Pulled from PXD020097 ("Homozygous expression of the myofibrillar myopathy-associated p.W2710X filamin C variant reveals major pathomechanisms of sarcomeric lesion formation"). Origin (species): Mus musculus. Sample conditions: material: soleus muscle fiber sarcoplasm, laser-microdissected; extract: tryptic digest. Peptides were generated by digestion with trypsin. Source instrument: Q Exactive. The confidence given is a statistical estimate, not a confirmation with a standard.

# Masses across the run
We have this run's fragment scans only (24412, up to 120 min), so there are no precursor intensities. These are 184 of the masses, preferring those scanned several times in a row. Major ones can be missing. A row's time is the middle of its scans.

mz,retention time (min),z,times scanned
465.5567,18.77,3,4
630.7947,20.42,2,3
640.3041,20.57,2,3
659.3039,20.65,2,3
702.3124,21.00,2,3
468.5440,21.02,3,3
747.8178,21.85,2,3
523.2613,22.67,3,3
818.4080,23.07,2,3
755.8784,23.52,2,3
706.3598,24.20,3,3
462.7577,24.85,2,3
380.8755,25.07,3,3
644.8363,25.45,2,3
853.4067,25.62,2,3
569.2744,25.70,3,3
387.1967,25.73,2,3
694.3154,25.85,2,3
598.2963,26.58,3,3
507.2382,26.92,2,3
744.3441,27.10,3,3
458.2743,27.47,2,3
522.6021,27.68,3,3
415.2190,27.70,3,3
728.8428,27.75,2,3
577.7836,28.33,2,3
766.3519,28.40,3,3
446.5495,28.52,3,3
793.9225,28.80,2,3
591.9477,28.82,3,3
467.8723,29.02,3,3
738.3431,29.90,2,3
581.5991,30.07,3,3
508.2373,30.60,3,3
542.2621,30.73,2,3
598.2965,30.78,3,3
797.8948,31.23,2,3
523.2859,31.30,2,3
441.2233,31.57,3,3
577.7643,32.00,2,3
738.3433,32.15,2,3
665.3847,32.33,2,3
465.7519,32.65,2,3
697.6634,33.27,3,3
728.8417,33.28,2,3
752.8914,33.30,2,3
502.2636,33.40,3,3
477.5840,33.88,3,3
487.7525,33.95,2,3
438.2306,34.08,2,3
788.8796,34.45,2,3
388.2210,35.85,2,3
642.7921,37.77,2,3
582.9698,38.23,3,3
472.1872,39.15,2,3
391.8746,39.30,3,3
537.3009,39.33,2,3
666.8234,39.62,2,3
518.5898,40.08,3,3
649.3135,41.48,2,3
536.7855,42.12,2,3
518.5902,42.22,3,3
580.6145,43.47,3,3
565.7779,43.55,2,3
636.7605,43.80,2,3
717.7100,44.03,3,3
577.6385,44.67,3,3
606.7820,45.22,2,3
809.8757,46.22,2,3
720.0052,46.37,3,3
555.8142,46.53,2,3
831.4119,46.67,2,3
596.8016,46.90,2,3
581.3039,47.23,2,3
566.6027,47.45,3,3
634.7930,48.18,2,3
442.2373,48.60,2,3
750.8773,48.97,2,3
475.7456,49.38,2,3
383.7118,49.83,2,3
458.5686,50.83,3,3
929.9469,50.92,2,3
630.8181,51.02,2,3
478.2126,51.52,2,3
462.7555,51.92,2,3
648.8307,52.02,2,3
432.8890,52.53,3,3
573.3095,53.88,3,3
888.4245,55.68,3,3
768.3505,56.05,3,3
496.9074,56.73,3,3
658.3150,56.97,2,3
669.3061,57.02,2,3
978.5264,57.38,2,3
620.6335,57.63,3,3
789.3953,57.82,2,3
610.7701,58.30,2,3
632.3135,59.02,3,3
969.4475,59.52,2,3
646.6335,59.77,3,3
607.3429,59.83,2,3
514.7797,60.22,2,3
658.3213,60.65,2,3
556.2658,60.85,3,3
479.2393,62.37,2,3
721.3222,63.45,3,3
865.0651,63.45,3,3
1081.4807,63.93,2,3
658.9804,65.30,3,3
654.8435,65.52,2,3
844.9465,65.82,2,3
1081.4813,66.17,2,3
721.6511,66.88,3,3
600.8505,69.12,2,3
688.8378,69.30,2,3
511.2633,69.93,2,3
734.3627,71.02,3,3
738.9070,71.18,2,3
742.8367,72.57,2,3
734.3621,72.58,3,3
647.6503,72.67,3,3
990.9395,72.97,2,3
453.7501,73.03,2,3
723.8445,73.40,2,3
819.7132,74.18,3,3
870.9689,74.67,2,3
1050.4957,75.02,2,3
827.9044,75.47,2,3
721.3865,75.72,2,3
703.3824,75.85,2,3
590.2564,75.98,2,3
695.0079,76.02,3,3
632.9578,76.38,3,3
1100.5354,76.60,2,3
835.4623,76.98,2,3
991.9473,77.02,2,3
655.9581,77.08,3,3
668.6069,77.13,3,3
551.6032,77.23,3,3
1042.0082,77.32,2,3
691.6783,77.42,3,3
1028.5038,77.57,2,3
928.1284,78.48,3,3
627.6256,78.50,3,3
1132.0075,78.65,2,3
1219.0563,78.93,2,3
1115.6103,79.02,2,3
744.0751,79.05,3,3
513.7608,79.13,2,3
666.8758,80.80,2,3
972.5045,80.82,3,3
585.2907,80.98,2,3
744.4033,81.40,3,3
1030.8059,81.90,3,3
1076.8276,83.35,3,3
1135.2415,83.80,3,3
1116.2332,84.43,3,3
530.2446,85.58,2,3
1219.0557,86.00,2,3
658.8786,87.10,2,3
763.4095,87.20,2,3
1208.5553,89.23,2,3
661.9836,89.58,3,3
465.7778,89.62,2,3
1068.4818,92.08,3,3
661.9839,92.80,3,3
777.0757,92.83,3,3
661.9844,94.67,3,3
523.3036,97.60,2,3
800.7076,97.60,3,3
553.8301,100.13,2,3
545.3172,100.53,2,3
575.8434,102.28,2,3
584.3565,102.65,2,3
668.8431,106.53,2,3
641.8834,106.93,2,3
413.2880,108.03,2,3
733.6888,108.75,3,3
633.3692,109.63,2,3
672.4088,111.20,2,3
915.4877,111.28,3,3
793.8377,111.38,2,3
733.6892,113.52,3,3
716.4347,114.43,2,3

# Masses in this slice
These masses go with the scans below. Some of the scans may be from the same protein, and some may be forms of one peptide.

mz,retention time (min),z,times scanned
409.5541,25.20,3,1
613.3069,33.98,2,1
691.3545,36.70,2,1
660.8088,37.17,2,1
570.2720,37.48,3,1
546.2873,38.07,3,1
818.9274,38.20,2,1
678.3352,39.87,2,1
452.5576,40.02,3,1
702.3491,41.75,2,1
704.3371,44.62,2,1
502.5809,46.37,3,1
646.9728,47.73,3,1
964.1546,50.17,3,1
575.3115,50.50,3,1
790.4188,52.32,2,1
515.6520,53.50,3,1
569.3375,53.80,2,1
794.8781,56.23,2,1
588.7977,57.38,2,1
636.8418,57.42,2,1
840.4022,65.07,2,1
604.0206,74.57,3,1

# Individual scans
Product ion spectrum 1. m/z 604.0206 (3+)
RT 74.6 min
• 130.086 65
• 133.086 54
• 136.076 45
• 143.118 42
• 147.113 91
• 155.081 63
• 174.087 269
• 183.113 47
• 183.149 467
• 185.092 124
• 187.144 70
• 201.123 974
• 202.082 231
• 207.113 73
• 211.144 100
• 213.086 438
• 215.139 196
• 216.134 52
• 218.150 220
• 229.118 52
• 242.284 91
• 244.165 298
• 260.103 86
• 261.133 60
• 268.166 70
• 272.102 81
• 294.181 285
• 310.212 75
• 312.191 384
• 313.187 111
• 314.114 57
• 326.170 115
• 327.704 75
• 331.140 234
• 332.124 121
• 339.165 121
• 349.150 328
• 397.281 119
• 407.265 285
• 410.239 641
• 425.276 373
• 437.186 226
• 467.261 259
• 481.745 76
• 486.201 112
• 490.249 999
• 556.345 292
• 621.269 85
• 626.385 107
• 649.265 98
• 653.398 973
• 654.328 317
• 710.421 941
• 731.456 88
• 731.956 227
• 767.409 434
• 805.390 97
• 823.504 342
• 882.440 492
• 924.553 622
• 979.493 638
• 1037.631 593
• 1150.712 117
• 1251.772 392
Ion assignments: y1-NH3 at 130.086, y1 at 147.113, a2 at 174.087, b2 at 202.082, y2 at 244.165, internal LGP at 268.166, internal PIT-H2O at 294.181, internal PIT at 312.191, internal PSK at 313.187, b3-H2O at 331.140, b3-NH3 at 332.124, internal GPPS at 339.165, b3 at 349.150, internal PPSK at 410.239, internal PITI at 425.276, y5 at 556.345, y12++ at 626.385, y6 at 653.398, y7 at 710.421, y14++ at 731.456, y8 at 823.504, y9 at 924.553, y10 at 1037.631, y11 at 1150.712, y12 at 1251.772
Putative IDs:
  NSFPITIITLGPPSKPK, probability 0.99
Protein: Titin (Ttn, A2ASS6)
Another precursor seems to contribute: DLPDLC[+57.0215]YLAK, charge 2, m/z 604.30; its peaks: y2 at 218.150, b2 at 229.118, b3 at 326.170, y5 at 654.328, y6 at 767.409, y7 at 882.440, y8 at 979.493

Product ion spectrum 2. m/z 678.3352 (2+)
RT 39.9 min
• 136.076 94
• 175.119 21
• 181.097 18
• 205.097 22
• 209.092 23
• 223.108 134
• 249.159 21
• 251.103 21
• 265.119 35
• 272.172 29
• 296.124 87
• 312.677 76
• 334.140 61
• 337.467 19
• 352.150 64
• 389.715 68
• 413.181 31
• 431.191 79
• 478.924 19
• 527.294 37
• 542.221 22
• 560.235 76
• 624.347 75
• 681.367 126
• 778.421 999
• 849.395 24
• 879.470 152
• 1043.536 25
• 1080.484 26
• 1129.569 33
Ion assignments: Imm-Y at 136.076, y1 at 175.119, b2-H2O at 209.092, internal SY-CO at 223.108, internal SY at 251.103, internal YT at 265.119, y2 at 272.172, b3-H2O at 296.124, y6++ at 312.677, internal SYT-H2O at 334.140, internal SYT at 352.150, y8++ at 389.715, y5 at 527.294, b5-H2O at 560.235, y6 at 624.347, y7 at 681.367, y8 at 778.421, y9 at 879.470, y11 at 1129.569
Putative IDs:
  EPSYTPGPPSAPR, probability 0.99
Protein: Titin (Ttn, A2ASS6)

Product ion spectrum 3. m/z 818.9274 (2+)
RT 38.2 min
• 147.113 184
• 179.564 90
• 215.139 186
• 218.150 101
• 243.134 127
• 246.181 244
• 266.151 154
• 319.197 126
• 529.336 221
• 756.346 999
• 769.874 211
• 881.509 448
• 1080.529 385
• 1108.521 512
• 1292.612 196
Ion assignments: y1 at 147.113, y2 at 246.181, y5 at 529.336, b6 at 756.346, y9 at 881.509, a10 at 1080.529, b10 at 1108.521, b12 at 1292.612
Putative IDs:
  C[+57.0215]REPVNPPSAPSVVK, probability 0.90
Protein: Titin (Ttn, A2ASS6)

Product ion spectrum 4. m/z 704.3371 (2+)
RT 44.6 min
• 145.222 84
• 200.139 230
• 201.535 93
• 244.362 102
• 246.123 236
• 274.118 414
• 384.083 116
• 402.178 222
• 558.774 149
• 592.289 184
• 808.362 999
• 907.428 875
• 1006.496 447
Ion assignments: a2 at 246.123, b2 at 274.118, b3 at 402.178, y9-H2O++ at 558.774, y4 at 592.289, y6 at 808.362, y7 at 907.428, y8 at 1006.496
Putative IDs:
  SWQVVSEK[+27.9949]C[+57.0215]TR, probability 0.85
  none of these, probability 0.15
Protein: Titin (Ttn, A2ASS6)

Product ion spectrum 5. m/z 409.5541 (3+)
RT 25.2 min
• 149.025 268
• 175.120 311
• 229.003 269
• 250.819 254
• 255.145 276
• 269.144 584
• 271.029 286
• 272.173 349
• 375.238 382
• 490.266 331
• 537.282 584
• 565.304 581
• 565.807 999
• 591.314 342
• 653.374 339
Ion assignments: y1 at 175.120, b5++ at 269.144, y3 at 375.238, y4 at 490.266, b5 at 537.282, y10++ at 565.304, y5 at 591.314
Putative IDs:
  PGRPEVTDVTR, probability 0.99
Protein: Titin (Ttn, A2ASS6)

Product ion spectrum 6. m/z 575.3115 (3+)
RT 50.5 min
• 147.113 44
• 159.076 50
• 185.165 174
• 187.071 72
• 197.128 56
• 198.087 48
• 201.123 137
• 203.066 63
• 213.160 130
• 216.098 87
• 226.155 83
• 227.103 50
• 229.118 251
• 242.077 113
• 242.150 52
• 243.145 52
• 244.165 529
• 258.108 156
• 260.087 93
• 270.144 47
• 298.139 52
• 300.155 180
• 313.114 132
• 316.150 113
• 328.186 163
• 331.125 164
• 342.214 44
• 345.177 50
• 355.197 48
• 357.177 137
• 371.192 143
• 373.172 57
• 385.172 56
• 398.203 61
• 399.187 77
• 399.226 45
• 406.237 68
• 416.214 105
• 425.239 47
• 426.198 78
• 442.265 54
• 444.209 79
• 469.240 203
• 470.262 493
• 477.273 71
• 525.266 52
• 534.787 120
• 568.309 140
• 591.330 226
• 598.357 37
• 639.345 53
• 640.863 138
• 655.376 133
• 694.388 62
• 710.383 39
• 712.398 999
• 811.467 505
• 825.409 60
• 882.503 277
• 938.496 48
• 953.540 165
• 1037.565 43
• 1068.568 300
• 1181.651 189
Ion assignments: y1 at 147.113, internal DA-CO at 159.076, internal LV-CO at 185.165, internal DA at 187.071, b3-H2O at 198.087, internal DL-CO at 201.123, internal SD at 203.066, internal LV at 213.160, b3 at 216.098, y2-H2O at 226.155, internal PE at 227.103, internal DL at 229.118, internal GSD-H2O at 242.077, internal AAV at 242.150, internal GGK at 243.145, y2 at 244.165, internal DAA at 258.108, internal GSD at 260.087, internal SDL-H2O at 298.139, internal LDA at 300.155, b4-H2O at 313.114, internal SDL at 316.150, internal DLV at 328.186, b4 at 331.125, internal VGGK at 342.214, y3-H2O at 355.197, internal DAAV at 357.177, internal LDAA at 371.192, internal GSDL at 373.172, internal VLDA at 399.226, y8++ at 406.237, a5 at 416.214, b5-H2O at 426.198, b5 at 444.209, y4 at 470.262, y10++ at 477.273, b6-H2O at 525.266, y11++ at 534.787, y12++ at 591.330, y5 at 598.357, y13++ at 640.863, y6 at 655.376, y7-H2O at 694.388, y7 at 712.398, y8 at 811.467, y9 at 882.503, y10 at 953.540, y11 at 1068.568, y12 at 1181.651
Putative IDs:
  AGSDLVLDAAVGGKPEPK, probability 0.99
Protein: Titin (Ttn, A2ASS6)

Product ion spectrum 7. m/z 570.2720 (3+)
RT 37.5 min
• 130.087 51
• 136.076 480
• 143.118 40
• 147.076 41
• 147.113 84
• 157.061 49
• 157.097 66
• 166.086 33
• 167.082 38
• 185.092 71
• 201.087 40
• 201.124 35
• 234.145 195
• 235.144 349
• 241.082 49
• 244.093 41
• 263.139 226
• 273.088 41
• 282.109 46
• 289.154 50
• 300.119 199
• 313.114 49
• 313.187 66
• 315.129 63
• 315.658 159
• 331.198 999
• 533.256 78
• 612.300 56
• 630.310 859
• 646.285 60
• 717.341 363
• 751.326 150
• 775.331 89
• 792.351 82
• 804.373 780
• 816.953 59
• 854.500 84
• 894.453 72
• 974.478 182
Ion assignments: y1-NH3 at 130.087, Imm-Y at 136.076, y1 at 147.113, y3-H2O++ at 157.097, internal SP-H2O at 167.082, internal SP at 185.092, internal AE at 201.087, internal LS at 201.124, y2 at 234.145, a2 at 235.144, internal EN at 244.093, b2 at 263.139, internal PSD-H2O at 282.109, internal PSD at 300.119, y3-H2O at 313.187, internal AEN at 315.129, y6++ at 315.658, y3 at 331.198, y5 at 533.256, y6-H2O at 612.300, y6 at 630.310, b6-H2O at 646.285, y7 at 717.341, b8-NH3 at 775.331, b8 at 792.351, y8 at 804.373, y10 at 974.478
Putative IDs:
  VYAENSAGLSSPSDPSK, probability 0.99
Protein: Titin (Ttn, A2ASS6)

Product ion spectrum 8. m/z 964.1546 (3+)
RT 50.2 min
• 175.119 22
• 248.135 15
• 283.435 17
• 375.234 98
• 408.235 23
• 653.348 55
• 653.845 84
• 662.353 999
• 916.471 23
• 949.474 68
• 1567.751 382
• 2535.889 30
Ion assignments: y1 at 175.119, y3 at 375.234, internal PPGR at 408.235, y12-H2O++ at 653.348, y12-NH3++ at 653.845, y12++ at 662.353, y8 at 916.471, b15 at 1567.751
Putative IDs:
  ASEASRPIMAQNPVDPPGRPEVTDVTR, probability 0.60
  none of these, probability 0.40
Protein: Titin (Ttn, A2ASS6), if the peptide is right

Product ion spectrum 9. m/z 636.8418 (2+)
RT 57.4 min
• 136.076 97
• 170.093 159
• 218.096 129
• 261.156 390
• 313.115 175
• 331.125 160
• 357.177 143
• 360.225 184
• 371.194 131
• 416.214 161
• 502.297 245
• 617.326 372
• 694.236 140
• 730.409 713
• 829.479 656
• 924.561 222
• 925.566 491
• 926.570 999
Compared with scan 6, the neutral mass is about 451.24 Da lighter. The peaks in common include scan 6's b4. Shifted by that mass: that scan's y7 to 261.156 (y3 here), y8 to 360.225 (y4 here), y10 to 502.297 (y6 here), y11 to 617.326 (y7 here), y12 to 730.409 (y8 here).
Ion assignments: y3 at 261.156, b4-H2O at 313.115, b4 at 331.125, internal DAAV at 357.177, y4 at 360.225, internal LDAA at 371.194, y6 at 502.297, y7 at 617.326, y8 at 730.409, y9 at 829.479, y10-H2O at 924.561
Putative IDs:
  AGSDLVLDAAVGGK, probability 0.99
Protein: Titin (Ttn, A2ASS6)

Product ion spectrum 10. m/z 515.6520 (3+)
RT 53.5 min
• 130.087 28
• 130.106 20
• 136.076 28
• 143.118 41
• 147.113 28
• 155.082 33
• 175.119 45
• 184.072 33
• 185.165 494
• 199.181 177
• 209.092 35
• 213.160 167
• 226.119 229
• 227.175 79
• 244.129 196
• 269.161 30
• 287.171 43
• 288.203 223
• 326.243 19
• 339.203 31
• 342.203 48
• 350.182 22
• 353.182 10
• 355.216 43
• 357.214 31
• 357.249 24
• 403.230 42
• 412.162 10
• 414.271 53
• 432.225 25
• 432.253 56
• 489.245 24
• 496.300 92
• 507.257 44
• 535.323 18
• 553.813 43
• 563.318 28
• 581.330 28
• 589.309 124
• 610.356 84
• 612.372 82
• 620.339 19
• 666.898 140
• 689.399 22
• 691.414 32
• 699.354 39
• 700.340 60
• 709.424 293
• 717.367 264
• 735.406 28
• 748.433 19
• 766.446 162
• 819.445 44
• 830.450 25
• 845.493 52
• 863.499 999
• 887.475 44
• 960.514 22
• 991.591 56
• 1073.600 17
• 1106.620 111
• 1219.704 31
Ion assignments: y1-NH3 at 130.087, y1 at 147.113, internal PG at 155.082, a2 at 185.165, internal II-CO at 199.181, b2 at 213.160, internal II at 227.175, internal DK at 244.129, b3 at 326.243, internal ILD at 342.203, internal GPPT at 353.182, y7++ at 355.216, internal LDK at 357.214, y3 at 357.249, y4 at 414.271, y9++ at 432.253, y10++ at 496.300, internal PGPPTG at 507.257, y11++ at 553.813, internal PPTGPI at 563.318, y12++ at 610.356, y6 at 612.372, y13++ at 666.898, y7-H2O at 691.414, y7 at 709.424, y8-H2O at 748.433, y8 at 766.446, y9-H2O at 845.493, y9 at 863.499, y10 at 991.591, y11 at 1106.620, y12 at 1219.704
Putative IDs:
  VIILDKPGPPTGPIK, probability 0.99
Protein: Titin (Ttn, A2ASS6)

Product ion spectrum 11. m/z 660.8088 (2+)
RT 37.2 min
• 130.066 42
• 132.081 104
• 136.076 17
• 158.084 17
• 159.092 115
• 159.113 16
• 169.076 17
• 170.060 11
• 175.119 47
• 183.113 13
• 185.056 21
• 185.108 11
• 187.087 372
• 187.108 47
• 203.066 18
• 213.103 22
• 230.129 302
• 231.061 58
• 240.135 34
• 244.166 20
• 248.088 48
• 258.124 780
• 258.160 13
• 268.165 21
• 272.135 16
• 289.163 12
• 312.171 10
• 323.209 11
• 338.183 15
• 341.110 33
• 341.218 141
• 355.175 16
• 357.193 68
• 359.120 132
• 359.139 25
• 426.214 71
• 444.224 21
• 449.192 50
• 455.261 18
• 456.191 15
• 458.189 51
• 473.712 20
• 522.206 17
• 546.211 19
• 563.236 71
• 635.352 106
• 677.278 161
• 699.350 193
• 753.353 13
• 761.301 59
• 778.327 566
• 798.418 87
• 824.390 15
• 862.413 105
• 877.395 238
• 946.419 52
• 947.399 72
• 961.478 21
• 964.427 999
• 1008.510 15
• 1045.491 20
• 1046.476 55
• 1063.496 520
Ion assignments: Imm-W at 159.092, internal VS-CO at 159.113, y1 at 175.119, internal VS at 187.108, a2 at 230.129, b2 at 258.124, y2-NH3 at 272.135, y2 at 289.163, b3 at 357.193, b4-H2O at 426.214, b4 at 444.224, y3 at 449.192, y8-H2O++ at 473.712, y4-NH3 at 546.211, y4 at 563.236, y5 at 677.278, y6-NH3 at 761.301, y6 at 778.327, y7 at 877.395, y8-H2O at 946.419, y8-NH3 at 947.399, y8 at 964.427, y9-H2O at 1045.491, y9-NH3 at 1046.476, y9 at 1063.496
Putative IDs:
  AWVSVTNNC[+57.0215]NR, probability 0.99
Protein: Titin (Ttn, A2ASS6)
Another precursor seems to contribute: DDQVYPM[+15.9949]NPPK, charge 2, m/z 660.30; its peaks: b2 at 231.061, y2 at 244.166, y3 at 341.218, b3 at 359.120, y4 at 455.261, b4 at 458.189, y6 at 699.350, y7 at 862.413, y8 at 961.478

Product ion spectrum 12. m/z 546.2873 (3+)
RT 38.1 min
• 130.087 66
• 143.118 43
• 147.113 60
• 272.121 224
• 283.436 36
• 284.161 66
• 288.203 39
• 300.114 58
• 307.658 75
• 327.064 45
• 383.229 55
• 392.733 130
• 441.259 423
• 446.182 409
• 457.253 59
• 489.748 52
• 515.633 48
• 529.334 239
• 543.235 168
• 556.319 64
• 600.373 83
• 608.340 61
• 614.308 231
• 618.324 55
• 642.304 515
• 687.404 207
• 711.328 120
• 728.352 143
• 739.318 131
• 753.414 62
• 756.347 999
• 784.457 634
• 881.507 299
Same neutral mass as scan 3, at another charge and at about the same time. The peaks in common include scan 3's b6, y1, y5 and y9.
Ion assignments: y1-NH3 at 130.087, y1 at 147.113, b4++ at 272.121, internal PSV at 284.161, b2-NH3 at 300.114, internal PSVV at 383.229, y8++ at 392.733, y9++ at 441.259, b3 at 446.182, y5 at 529.334, b4 at 543.235, y6 at 600.373, a5 at 614.308, b5 at 642.304, y7 at 687.404, a6 at 728.352, b6-NH3 at 739.318, b6 at 756.347, y8 at 784.457, y9 at 881.507
Putative IDs:
  C[+57.0215]REPVNPPSAPSVVK, probability 0.99
Protein: Titin (Ttn, A2ASS6)

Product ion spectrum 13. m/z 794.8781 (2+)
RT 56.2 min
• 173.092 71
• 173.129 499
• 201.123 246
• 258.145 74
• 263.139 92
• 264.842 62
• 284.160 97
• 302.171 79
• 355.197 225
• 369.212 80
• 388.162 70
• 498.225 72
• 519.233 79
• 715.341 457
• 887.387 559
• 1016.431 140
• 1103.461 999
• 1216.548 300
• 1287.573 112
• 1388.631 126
Ion assignments: internal TA at 173.092, a2 at 173.129, b2 at 201.123, b3-H2O at 284.160, b3 at 302.171, b4-H2O at 355.197, y5 at 715.341, y7 at 887.387, y8 at 1016.431, y9 at 1103.461, y10 at 1216.548, y11 at 1287.573, y12 at 1388.631
Putative IDs:
  TVTALSEGDTYEFR, probability 0.99
Protein: Titin (Ttn, A2ASS6)

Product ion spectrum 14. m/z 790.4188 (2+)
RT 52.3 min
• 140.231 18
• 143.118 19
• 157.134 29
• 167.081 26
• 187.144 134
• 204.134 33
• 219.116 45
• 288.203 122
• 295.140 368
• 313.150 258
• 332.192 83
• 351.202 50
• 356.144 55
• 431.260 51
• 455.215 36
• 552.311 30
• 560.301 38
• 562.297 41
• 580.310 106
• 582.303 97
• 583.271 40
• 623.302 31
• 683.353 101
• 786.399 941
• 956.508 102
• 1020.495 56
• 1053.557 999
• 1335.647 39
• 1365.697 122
Ion assignments: a2 at 187.144, y2 at 204.134, internal PSQ-H2O at 295.140, internal PSQ at 313.150, y4 at 332.192, internal PEE at 356.144, y5 at 431.260, internal PEEV at 455.215, y6 at 560.301, internal PSQPGI at 580.310, y12-H2O++ at 582.303, internal PEEVGA at 583.271, internal PGIPEE at 623.302, y14++ at 683.353, y8 at 786.399, y10 at 956.508, y11 at 1053.557, y14 at 1365.697
Putative IDs:
  TIPSQPGIPEEVGAGK, probability 0.99
Protein: Titin (Ttn, A2ASS6)

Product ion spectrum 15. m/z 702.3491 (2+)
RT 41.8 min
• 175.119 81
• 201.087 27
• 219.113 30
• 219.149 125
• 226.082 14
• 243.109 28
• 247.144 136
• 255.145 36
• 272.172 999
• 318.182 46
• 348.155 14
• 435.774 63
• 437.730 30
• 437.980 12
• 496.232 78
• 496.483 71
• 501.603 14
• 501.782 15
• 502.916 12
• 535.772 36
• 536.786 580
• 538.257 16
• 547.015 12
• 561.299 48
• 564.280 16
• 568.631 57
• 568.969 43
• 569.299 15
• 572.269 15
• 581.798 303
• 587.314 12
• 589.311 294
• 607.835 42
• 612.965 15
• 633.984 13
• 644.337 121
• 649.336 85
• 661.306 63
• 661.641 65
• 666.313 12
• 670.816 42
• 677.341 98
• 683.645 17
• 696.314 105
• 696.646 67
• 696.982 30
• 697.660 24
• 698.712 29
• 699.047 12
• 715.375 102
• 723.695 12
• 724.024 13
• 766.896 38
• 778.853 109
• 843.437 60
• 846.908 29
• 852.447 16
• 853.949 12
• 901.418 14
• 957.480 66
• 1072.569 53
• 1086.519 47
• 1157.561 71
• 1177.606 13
Ion assignments: y1 at 175.119, internal AE at 201.087, internal FA at 219.113, a2 at 219.149, internal NQ at 243.109, b2 at 247.144, y2-NH3 at 255.145, y2 at 272.172, b3 at 318.182, internal FAE at 348.155, y5 at 587.314, y6 at 644.337, y7 at 715.375, y8 at 843.437, y9 at 957.480, y10 at 1086.519, y11 at 1157.561
Putative IDs:
  VFAENQAGLSDPR, probability 0.99
Protein: Titin (Ttn, A2ASS6)

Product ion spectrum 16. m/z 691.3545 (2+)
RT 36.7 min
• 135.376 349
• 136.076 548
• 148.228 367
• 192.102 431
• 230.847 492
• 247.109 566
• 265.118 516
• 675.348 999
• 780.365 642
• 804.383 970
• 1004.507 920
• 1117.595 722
Ion assignments: Imm-Y at 136.076, b2-H2O at 247.109, b2 at 265.118, y6 at 675.348, y7 at 804.383, y9 at 1004.507, y10 at 1117.595
Putative IDs:
  YTLTVENNSGK[+27.9949]K, probability 0.30
  YTLTVENNSGKK[+27.9949], probability 0.10
  none of these, probability 0.60
The site of the modification is ambiguous.
Protein: Titin (Ttn, A2ASS6), if the peptide is right

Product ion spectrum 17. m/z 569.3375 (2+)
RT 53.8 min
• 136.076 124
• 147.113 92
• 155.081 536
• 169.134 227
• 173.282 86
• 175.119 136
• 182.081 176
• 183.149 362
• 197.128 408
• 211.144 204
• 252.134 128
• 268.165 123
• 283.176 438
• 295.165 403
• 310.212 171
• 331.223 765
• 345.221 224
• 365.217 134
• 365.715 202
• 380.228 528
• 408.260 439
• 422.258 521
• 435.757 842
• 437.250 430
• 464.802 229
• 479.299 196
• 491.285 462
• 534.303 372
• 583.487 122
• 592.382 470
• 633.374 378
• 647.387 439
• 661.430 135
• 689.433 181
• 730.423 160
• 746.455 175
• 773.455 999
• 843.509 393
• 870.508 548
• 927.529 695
Ion assignments: Imm-Y at 136.076, internal PG at 155.081, internal PV-CO at 169.134, y1 at 182.081, a2 at 183.149, internal PV at 197.128, b2 at 211.144, internal PGP at 252.134, b3 at 268.165, internal PGK at 283.176, y2 at 295.165, internal PVI at 310.212, b4 at 365.217, internal PPGK at 380.228, b9++ at 422.258, y8++ at 435.757, internal PGKPV at 479.299, y4 at 491.285, internal PGPPGK at 534.303, internal PGKPVI at 592.382, b7 at 647.387, y7 at 773.455, b9 at 843.509, y8 at 870.508, y9 at 927.529
Putative IDs:
  IPGPPGKPVIY, probability 0.99
Protein: Titin (Ttn, A2ASS6)

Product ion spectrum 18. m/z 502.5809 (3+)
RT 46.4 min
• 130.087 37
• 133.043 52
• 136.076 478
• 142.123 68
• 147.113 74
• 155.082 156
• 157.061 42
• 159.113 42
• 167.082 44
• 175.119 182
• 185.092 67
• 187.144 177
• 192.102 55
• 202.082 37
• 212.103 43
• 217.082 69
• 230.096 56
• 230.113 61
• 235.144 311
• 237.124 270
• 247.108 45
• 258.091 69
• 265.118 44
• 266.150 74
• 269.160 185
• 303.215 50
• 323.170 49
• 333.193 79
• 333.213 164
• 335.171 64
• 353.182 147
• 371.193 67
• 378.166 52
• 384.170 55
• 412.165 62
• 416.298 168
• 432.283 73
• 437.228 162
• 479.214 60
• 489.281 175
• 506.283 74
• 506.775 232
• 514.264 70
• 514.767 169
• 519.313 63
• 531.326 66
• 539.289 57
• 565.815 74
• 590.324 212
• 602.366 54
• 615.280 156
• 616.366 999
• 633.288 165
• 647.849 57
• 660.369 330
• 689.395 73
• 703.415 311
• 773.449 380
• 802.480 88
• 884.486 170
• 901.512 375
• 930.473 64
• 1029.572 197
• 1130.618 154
Ion assignments: y1-NH3 at 130.087, Imm-C(cam) at 133.043, Imm-Y at 136.076, y1 at 147.113, a2 at 235.144, y3 at 333.213, internal TPGP at 353.182, internal PSVS at 371.193, b3 at 378.166, internal PGPC[+57.0215] at 412.165, y4 at 432.283, y8++ at 437.228, b4 at 479.214, y10++ at 514.264, y5 at 519.313, b6-H2O at 615.280, y6 at 616.366, b6 at 633.288, y9 at 930.473
Putative IDs:
  VYDTPGPC[+57.0215]PSVSVK, probability 0.99
Protein: Titin (Ttn, A2ASS6)
Another precursor seems to contribute: LTYTQQLEDLKR, charge 3, m/z 503.28; its peaks: y1 at 175.119, y2 at 303.215, y3 at 416.298, y4 at 531.326, y5 at 660.369, y6 at 773.449, y7 at 901.512, y8 at 1029.572, y9 at 1130.618

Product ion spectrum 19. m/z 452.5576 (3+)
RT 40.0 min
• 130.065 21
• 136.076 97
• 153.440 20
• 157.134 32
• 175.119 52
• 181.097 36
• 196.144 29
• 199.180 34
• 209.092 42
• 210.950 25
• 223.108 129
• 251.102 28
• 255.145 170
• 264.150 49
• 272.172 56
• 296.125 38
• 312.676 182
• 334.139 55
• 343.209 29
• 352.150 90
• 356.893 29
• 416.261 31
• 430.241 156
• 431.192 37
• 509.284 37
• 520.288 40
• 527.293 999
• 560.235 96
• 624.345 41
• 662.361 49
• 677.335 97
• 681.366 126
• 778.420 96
The same neutral mass as scan 2, in a different charge state and at about the same time. Recurring here: that scan's y1, y2, y5, y6, y6++, y7 and y8.
Ion assignments: Imm-Y at 136.076, y1 at 175.119, b2-H2O at 209.092, internal SY-CO at 223.108, internal SY at 251.102, y2-NH3 at 255.145, y5++ at 264.150, y2 at 272.172, b3-H2O at 296.125, y6++ at 312.676, internal SYT-H2O at 334.139, y3 at 343.209, internal SYT at 352.150, y4 at 430.241, y5-H2O at 509.284, y5 at 527.293, b5-H2O at 560.235, y6 at 624.345, y7 at 681.366, y8 at 778.420
Putative IDs:
  EPSYTPGPPSAPR, probability 0.99
Protein: Titin (Ttn, A2ASS6)

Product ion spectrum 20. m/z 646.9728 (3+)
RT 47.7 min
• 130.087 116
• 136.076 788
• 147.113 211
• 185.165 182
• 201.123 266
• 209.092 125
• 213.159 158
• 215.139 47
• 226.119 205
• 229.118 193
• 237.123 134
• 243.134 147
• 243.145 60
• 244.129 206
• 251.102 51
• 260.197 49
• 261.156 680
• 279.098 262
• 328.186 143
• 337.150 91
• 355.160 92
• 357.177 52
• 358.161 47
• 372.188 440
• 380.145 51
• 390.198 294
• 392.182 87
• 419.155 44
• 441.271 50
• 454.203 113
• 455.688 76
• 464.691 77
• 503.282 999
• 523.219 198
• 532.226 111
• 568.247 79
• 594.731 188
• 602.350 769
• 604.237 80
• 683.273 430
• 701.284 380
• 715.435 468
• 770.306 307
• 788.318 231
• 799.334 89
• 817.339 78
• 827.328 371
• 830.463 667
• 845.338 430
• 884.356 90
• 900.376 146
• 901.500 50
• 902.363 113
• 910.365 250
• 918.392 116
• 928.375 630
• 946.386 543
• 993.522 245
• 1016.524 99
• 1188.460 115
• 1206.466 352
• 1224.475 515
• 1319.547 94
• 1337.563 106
Ion assignments: y1-NH3 at 130.087, Imm-Y at 136.076, y1 at 147.113, internal LV-CO at 185.165, internal DL-CO at 201.123, internal LV at 213.159, internal LE-CO at 215.139, internal DL at 229.118, internal LE at 243.134, y2-H2O at 243.145, y2-NH3 at 244.129, internal YD-CO at 251.102, y2 at 261.156, internal YD at 279.098, internal DLV at 328.186, internal LEN at 357.177, y3-H2O at 372.188, internal TYD at 380.145, y3 at 390.198, internal YDL at 392.182, internal DLVL at 441.271, b4-H2O at 454.203, b9-H2O++ at 464.691, y4 at 503.282, b5-H2O at 568.247, y5 at 602.350, b6-H2O at 683.273, b6 at 701.284, y6 at 715.435, b7-H2O at 770.306, b7 at 788.318, a8 at 817.339, b8-H2O at 827.328, y7 at 830.463, b8 at 845.338, a9 at 918.392, b9-H2O at 928.375, b9 at 946.386, y8 at 993.522, b11-H2O at 1206.466, b11 at 1224.475, b12-H2O at 1319.547, b12 at 1337.563
Putative IDs:
  EADRNDSGTYDLVLENK, probability 0.99
Protein: Titin (Ttn, A2ASS6)

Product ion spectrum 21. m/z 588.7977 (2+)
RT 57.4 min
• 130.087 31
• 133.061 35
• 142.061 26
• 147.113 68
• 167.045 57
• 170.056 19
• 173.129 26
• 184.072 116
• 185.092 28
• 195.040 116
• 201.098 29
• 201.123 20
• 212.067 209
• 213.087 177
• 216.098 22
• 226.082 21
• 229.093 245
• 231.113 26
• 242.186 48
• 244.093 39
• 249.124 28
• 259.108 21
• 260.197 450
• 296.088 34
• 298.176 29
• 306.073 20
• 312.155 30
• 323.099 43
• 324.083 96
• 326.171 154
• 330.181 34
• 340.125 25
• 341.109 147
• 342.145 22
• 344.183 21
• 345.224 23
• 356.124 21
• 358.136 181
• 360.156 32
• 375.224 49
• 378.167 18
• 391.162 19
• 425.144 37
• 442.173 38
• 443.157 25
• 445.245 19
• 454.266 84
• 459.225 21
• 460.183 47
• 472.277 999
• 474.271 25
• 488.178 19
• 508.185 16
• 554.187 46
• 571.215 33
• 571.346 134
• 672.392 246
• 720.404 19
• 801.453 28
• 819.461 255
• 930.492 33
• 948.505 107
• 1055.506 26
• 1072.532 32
Ion assignments: y1-NH3 at 130.087, y1 at 147.113, internal TV-CO at 173.129, internal PD-CO at 185.092, a2 at 201.098, internal TV at 201.123, b2-NH3 at 212.067, internal PD at 213.087, internal NE-CO at 216.098, internal NE-H2O at 226.082, b2 at 229.093, internal FT-H2O at 231.113, y2-H2O at 242.186, internal NE at 244.093, internal FT at 249.124, y2 at 260.197, internal TVP at 298.176, internal VPD at 312.155, internal PDL at 326.171, b3-H2O at 340.125, b3-NH3 at 341.109, b3 at 358.136, internal EFT-H2O at 360.156, y3 at 375.224, internal EFT at 378.167, internal NEF at 391.162, internal FTVP at 445.245, y4-H2O at 454.266, y4 at 472.277, b4-NH3 at 488.178, y5 at 571.346, y6 at 672.392, y7-H2O at 801.453, y7 at 819.461, y8-H2O at 930.492, y8 at 948.505
Putative IDs:
  NNEFTVPDLK, probability 0.99
Protein: Titin (Ttn, A2ASS6)

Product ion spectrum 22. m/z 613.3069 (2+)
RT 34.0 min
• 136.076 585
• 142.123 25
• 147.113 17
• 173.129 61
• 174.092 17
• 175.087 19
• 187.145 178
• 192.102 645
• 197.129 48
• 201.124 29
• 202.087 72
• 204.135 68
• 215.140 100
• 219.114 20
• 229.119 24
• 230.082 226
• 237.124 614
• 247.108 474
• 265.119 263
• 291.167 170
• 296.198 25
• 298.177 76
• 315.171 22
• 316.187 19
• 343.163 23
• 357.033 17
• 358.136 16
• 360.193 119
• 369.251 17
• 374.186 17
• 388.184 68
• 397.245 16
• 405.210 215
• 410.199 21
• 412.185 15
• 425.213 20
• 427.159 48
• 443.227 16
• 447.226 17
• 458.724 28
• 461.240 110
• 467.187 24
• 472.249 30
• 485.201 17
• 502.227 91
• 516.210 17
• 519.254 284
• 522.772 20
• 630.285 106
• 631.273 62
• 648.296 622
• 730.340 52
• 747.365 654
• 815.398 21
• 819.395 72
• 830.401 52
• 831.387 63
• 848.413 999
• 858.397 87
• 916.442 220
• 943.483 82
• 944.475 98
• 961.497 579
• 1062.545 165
Ion assignments: Imm-Y at 136.076, y1 at 147.113, internal TV-CO at 173.129, internal TL-CO at 187.145, internal TL-H2O at 197.129, internal TV at 201.124, y2 at 204.135, internal TL at 215.140, internal VE at 229.119, a2 at 237.124, b2-H2O at 247.108, b2 at 265.119, y3 at 291.167, internal TLT-H2O at 298.177, internal TLT at 316.187, internal VEN at 343.163, internal ENN at 358.136, b3-H2O at 360.193, y7++ at 374.186, y4-NH3 at 388.184, y4 at 405.210, b4-H2O at 461.240, y9-H2O++ at 472.249, y5-NH3 at 502.227, y5 at 519.254, y10-H2O++ at 522.772, y6-H2O at 630.285, y6-NH3 at 631.273, y6 at 648.296, y7-NH3 at 730.340, y7 at 747.365, y8-H2O at 830.401, y8-NH3 at 831.387, y8 at 848.413, y9-H2O at 943.483, y9-NH3 at 944.475, y9 at 961.497, y10 at 1062.545
Putative IDs:
  YTLTVENNSGK, probability 0.99
Protein: Titin (Ttn, A2ASS6)

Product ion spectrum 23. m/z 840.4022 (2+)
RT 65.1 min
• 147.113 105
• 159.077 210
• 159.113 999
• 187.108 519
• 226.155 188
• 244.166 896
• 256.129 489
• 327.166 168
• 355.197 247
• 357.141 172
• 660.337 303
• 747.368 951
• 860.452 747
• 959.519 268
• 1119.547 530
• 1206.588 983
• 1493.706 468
Ion assignments: y1 at 147.113, internal SA at 159.077, a2 at 159.113, b2 at 187.108, y2-H2O at 226.155, y2 at 244.166, b3-H2O at 256.129, b4-H2O at 327.166, y3-H2O at 355.197, y5 at 660.337, y6 at 747.368, y7 at 860.452, y8 at 959.519, y9 at 1119.547, y10 at 1206.588, y13 at 1493.706
Putative IDs:
  SVSAESC[+57.0215]VLSWTEPK, probability 0.99
Protein: Titin (Ttn, A2ASS6)

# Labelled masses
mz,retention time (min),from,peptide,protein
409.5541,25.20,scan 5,PGRPEVTDVTR,Ttn
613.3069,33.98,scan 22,YTLTVENNSGK,Ttn
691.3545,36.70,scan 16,YTLTVENNSGK[+27.9949]K (only a guess),"Ttn, if the peptide is right"
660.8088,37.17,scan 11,AWVSVTNNC[+57.0215]NR,Ttn
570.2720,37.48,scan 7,VYAENSAGLSSPSDPSK,Ttn
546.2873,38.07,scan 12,C[+57.0215]REPVNPPSAPSVVK,Ttn
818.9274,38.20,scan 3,C[+57.0215]REPVNPPSAPSVVK,Ttn
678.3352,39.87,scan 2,EPSYTPGPPSAPR,Ttn
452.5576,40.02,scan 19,EPSYTPGPPSAPR,Ttn
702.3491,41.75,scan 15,VFAENQAGLSDPR,Ttn
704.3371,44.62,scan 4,SWQVVSEK[+27.9949]C[+57.0215]TR,Ttn
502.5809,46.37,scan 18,VYDTPGPC[+57.0215]PSVSVK,Ttn
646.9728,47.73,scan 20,EADRNDSGTYDLVLENK,Ttn
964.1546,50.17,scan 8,ASEASRPIMAQNPVDPPGRPEVTDVTR (uncertain),"Ttn, if the peptide is right"
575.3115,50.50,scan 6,AGSDLVLDAAVGGKPEPK,Ttn
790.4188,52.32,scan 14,TIPSQPGIPEEVGAGK,Ttn
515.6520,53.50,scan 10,VIILDKPGPPTGPIK,Ttn
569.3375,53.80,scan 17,IPGPPGKPVIY,Ttn
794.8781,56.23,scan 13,TVTALSEGDTYEFR,Ttn
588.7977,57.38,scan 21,NNEFTVPDLK,Ttn
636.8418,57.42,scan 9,AGSDLVLDAAVGGK,Ttn
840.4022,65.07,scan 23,SVSAESC[+57.0215]VLSWTEPK,Ttn
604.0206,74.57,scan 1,NSFPITIITLGPPSKPK,Ttn

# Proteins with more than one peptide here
- Scans 1, 2, 3, 4, 5, 6, 7, 9, 10, 11, 12, 13, 14, 15, 17, 18, 19, 20, 21, 22 and 23: 19 peptides of Titin (Ttn, A2ASS6). These scans cover residues 28112-28122, 28236-28248, 29434-29450, 29545-29555, 29620-29636, 30036-30050, 30215-30225, 30283-30293, 30541-30555, 30731-30741, 30791-30804, 30850-30867, 31027-31042, 31126-31138, 31188-31197, 31323-31336, 31615-31629 and 31985-32001 of its 35213 residues. Scans 8 and 16 may belong here too.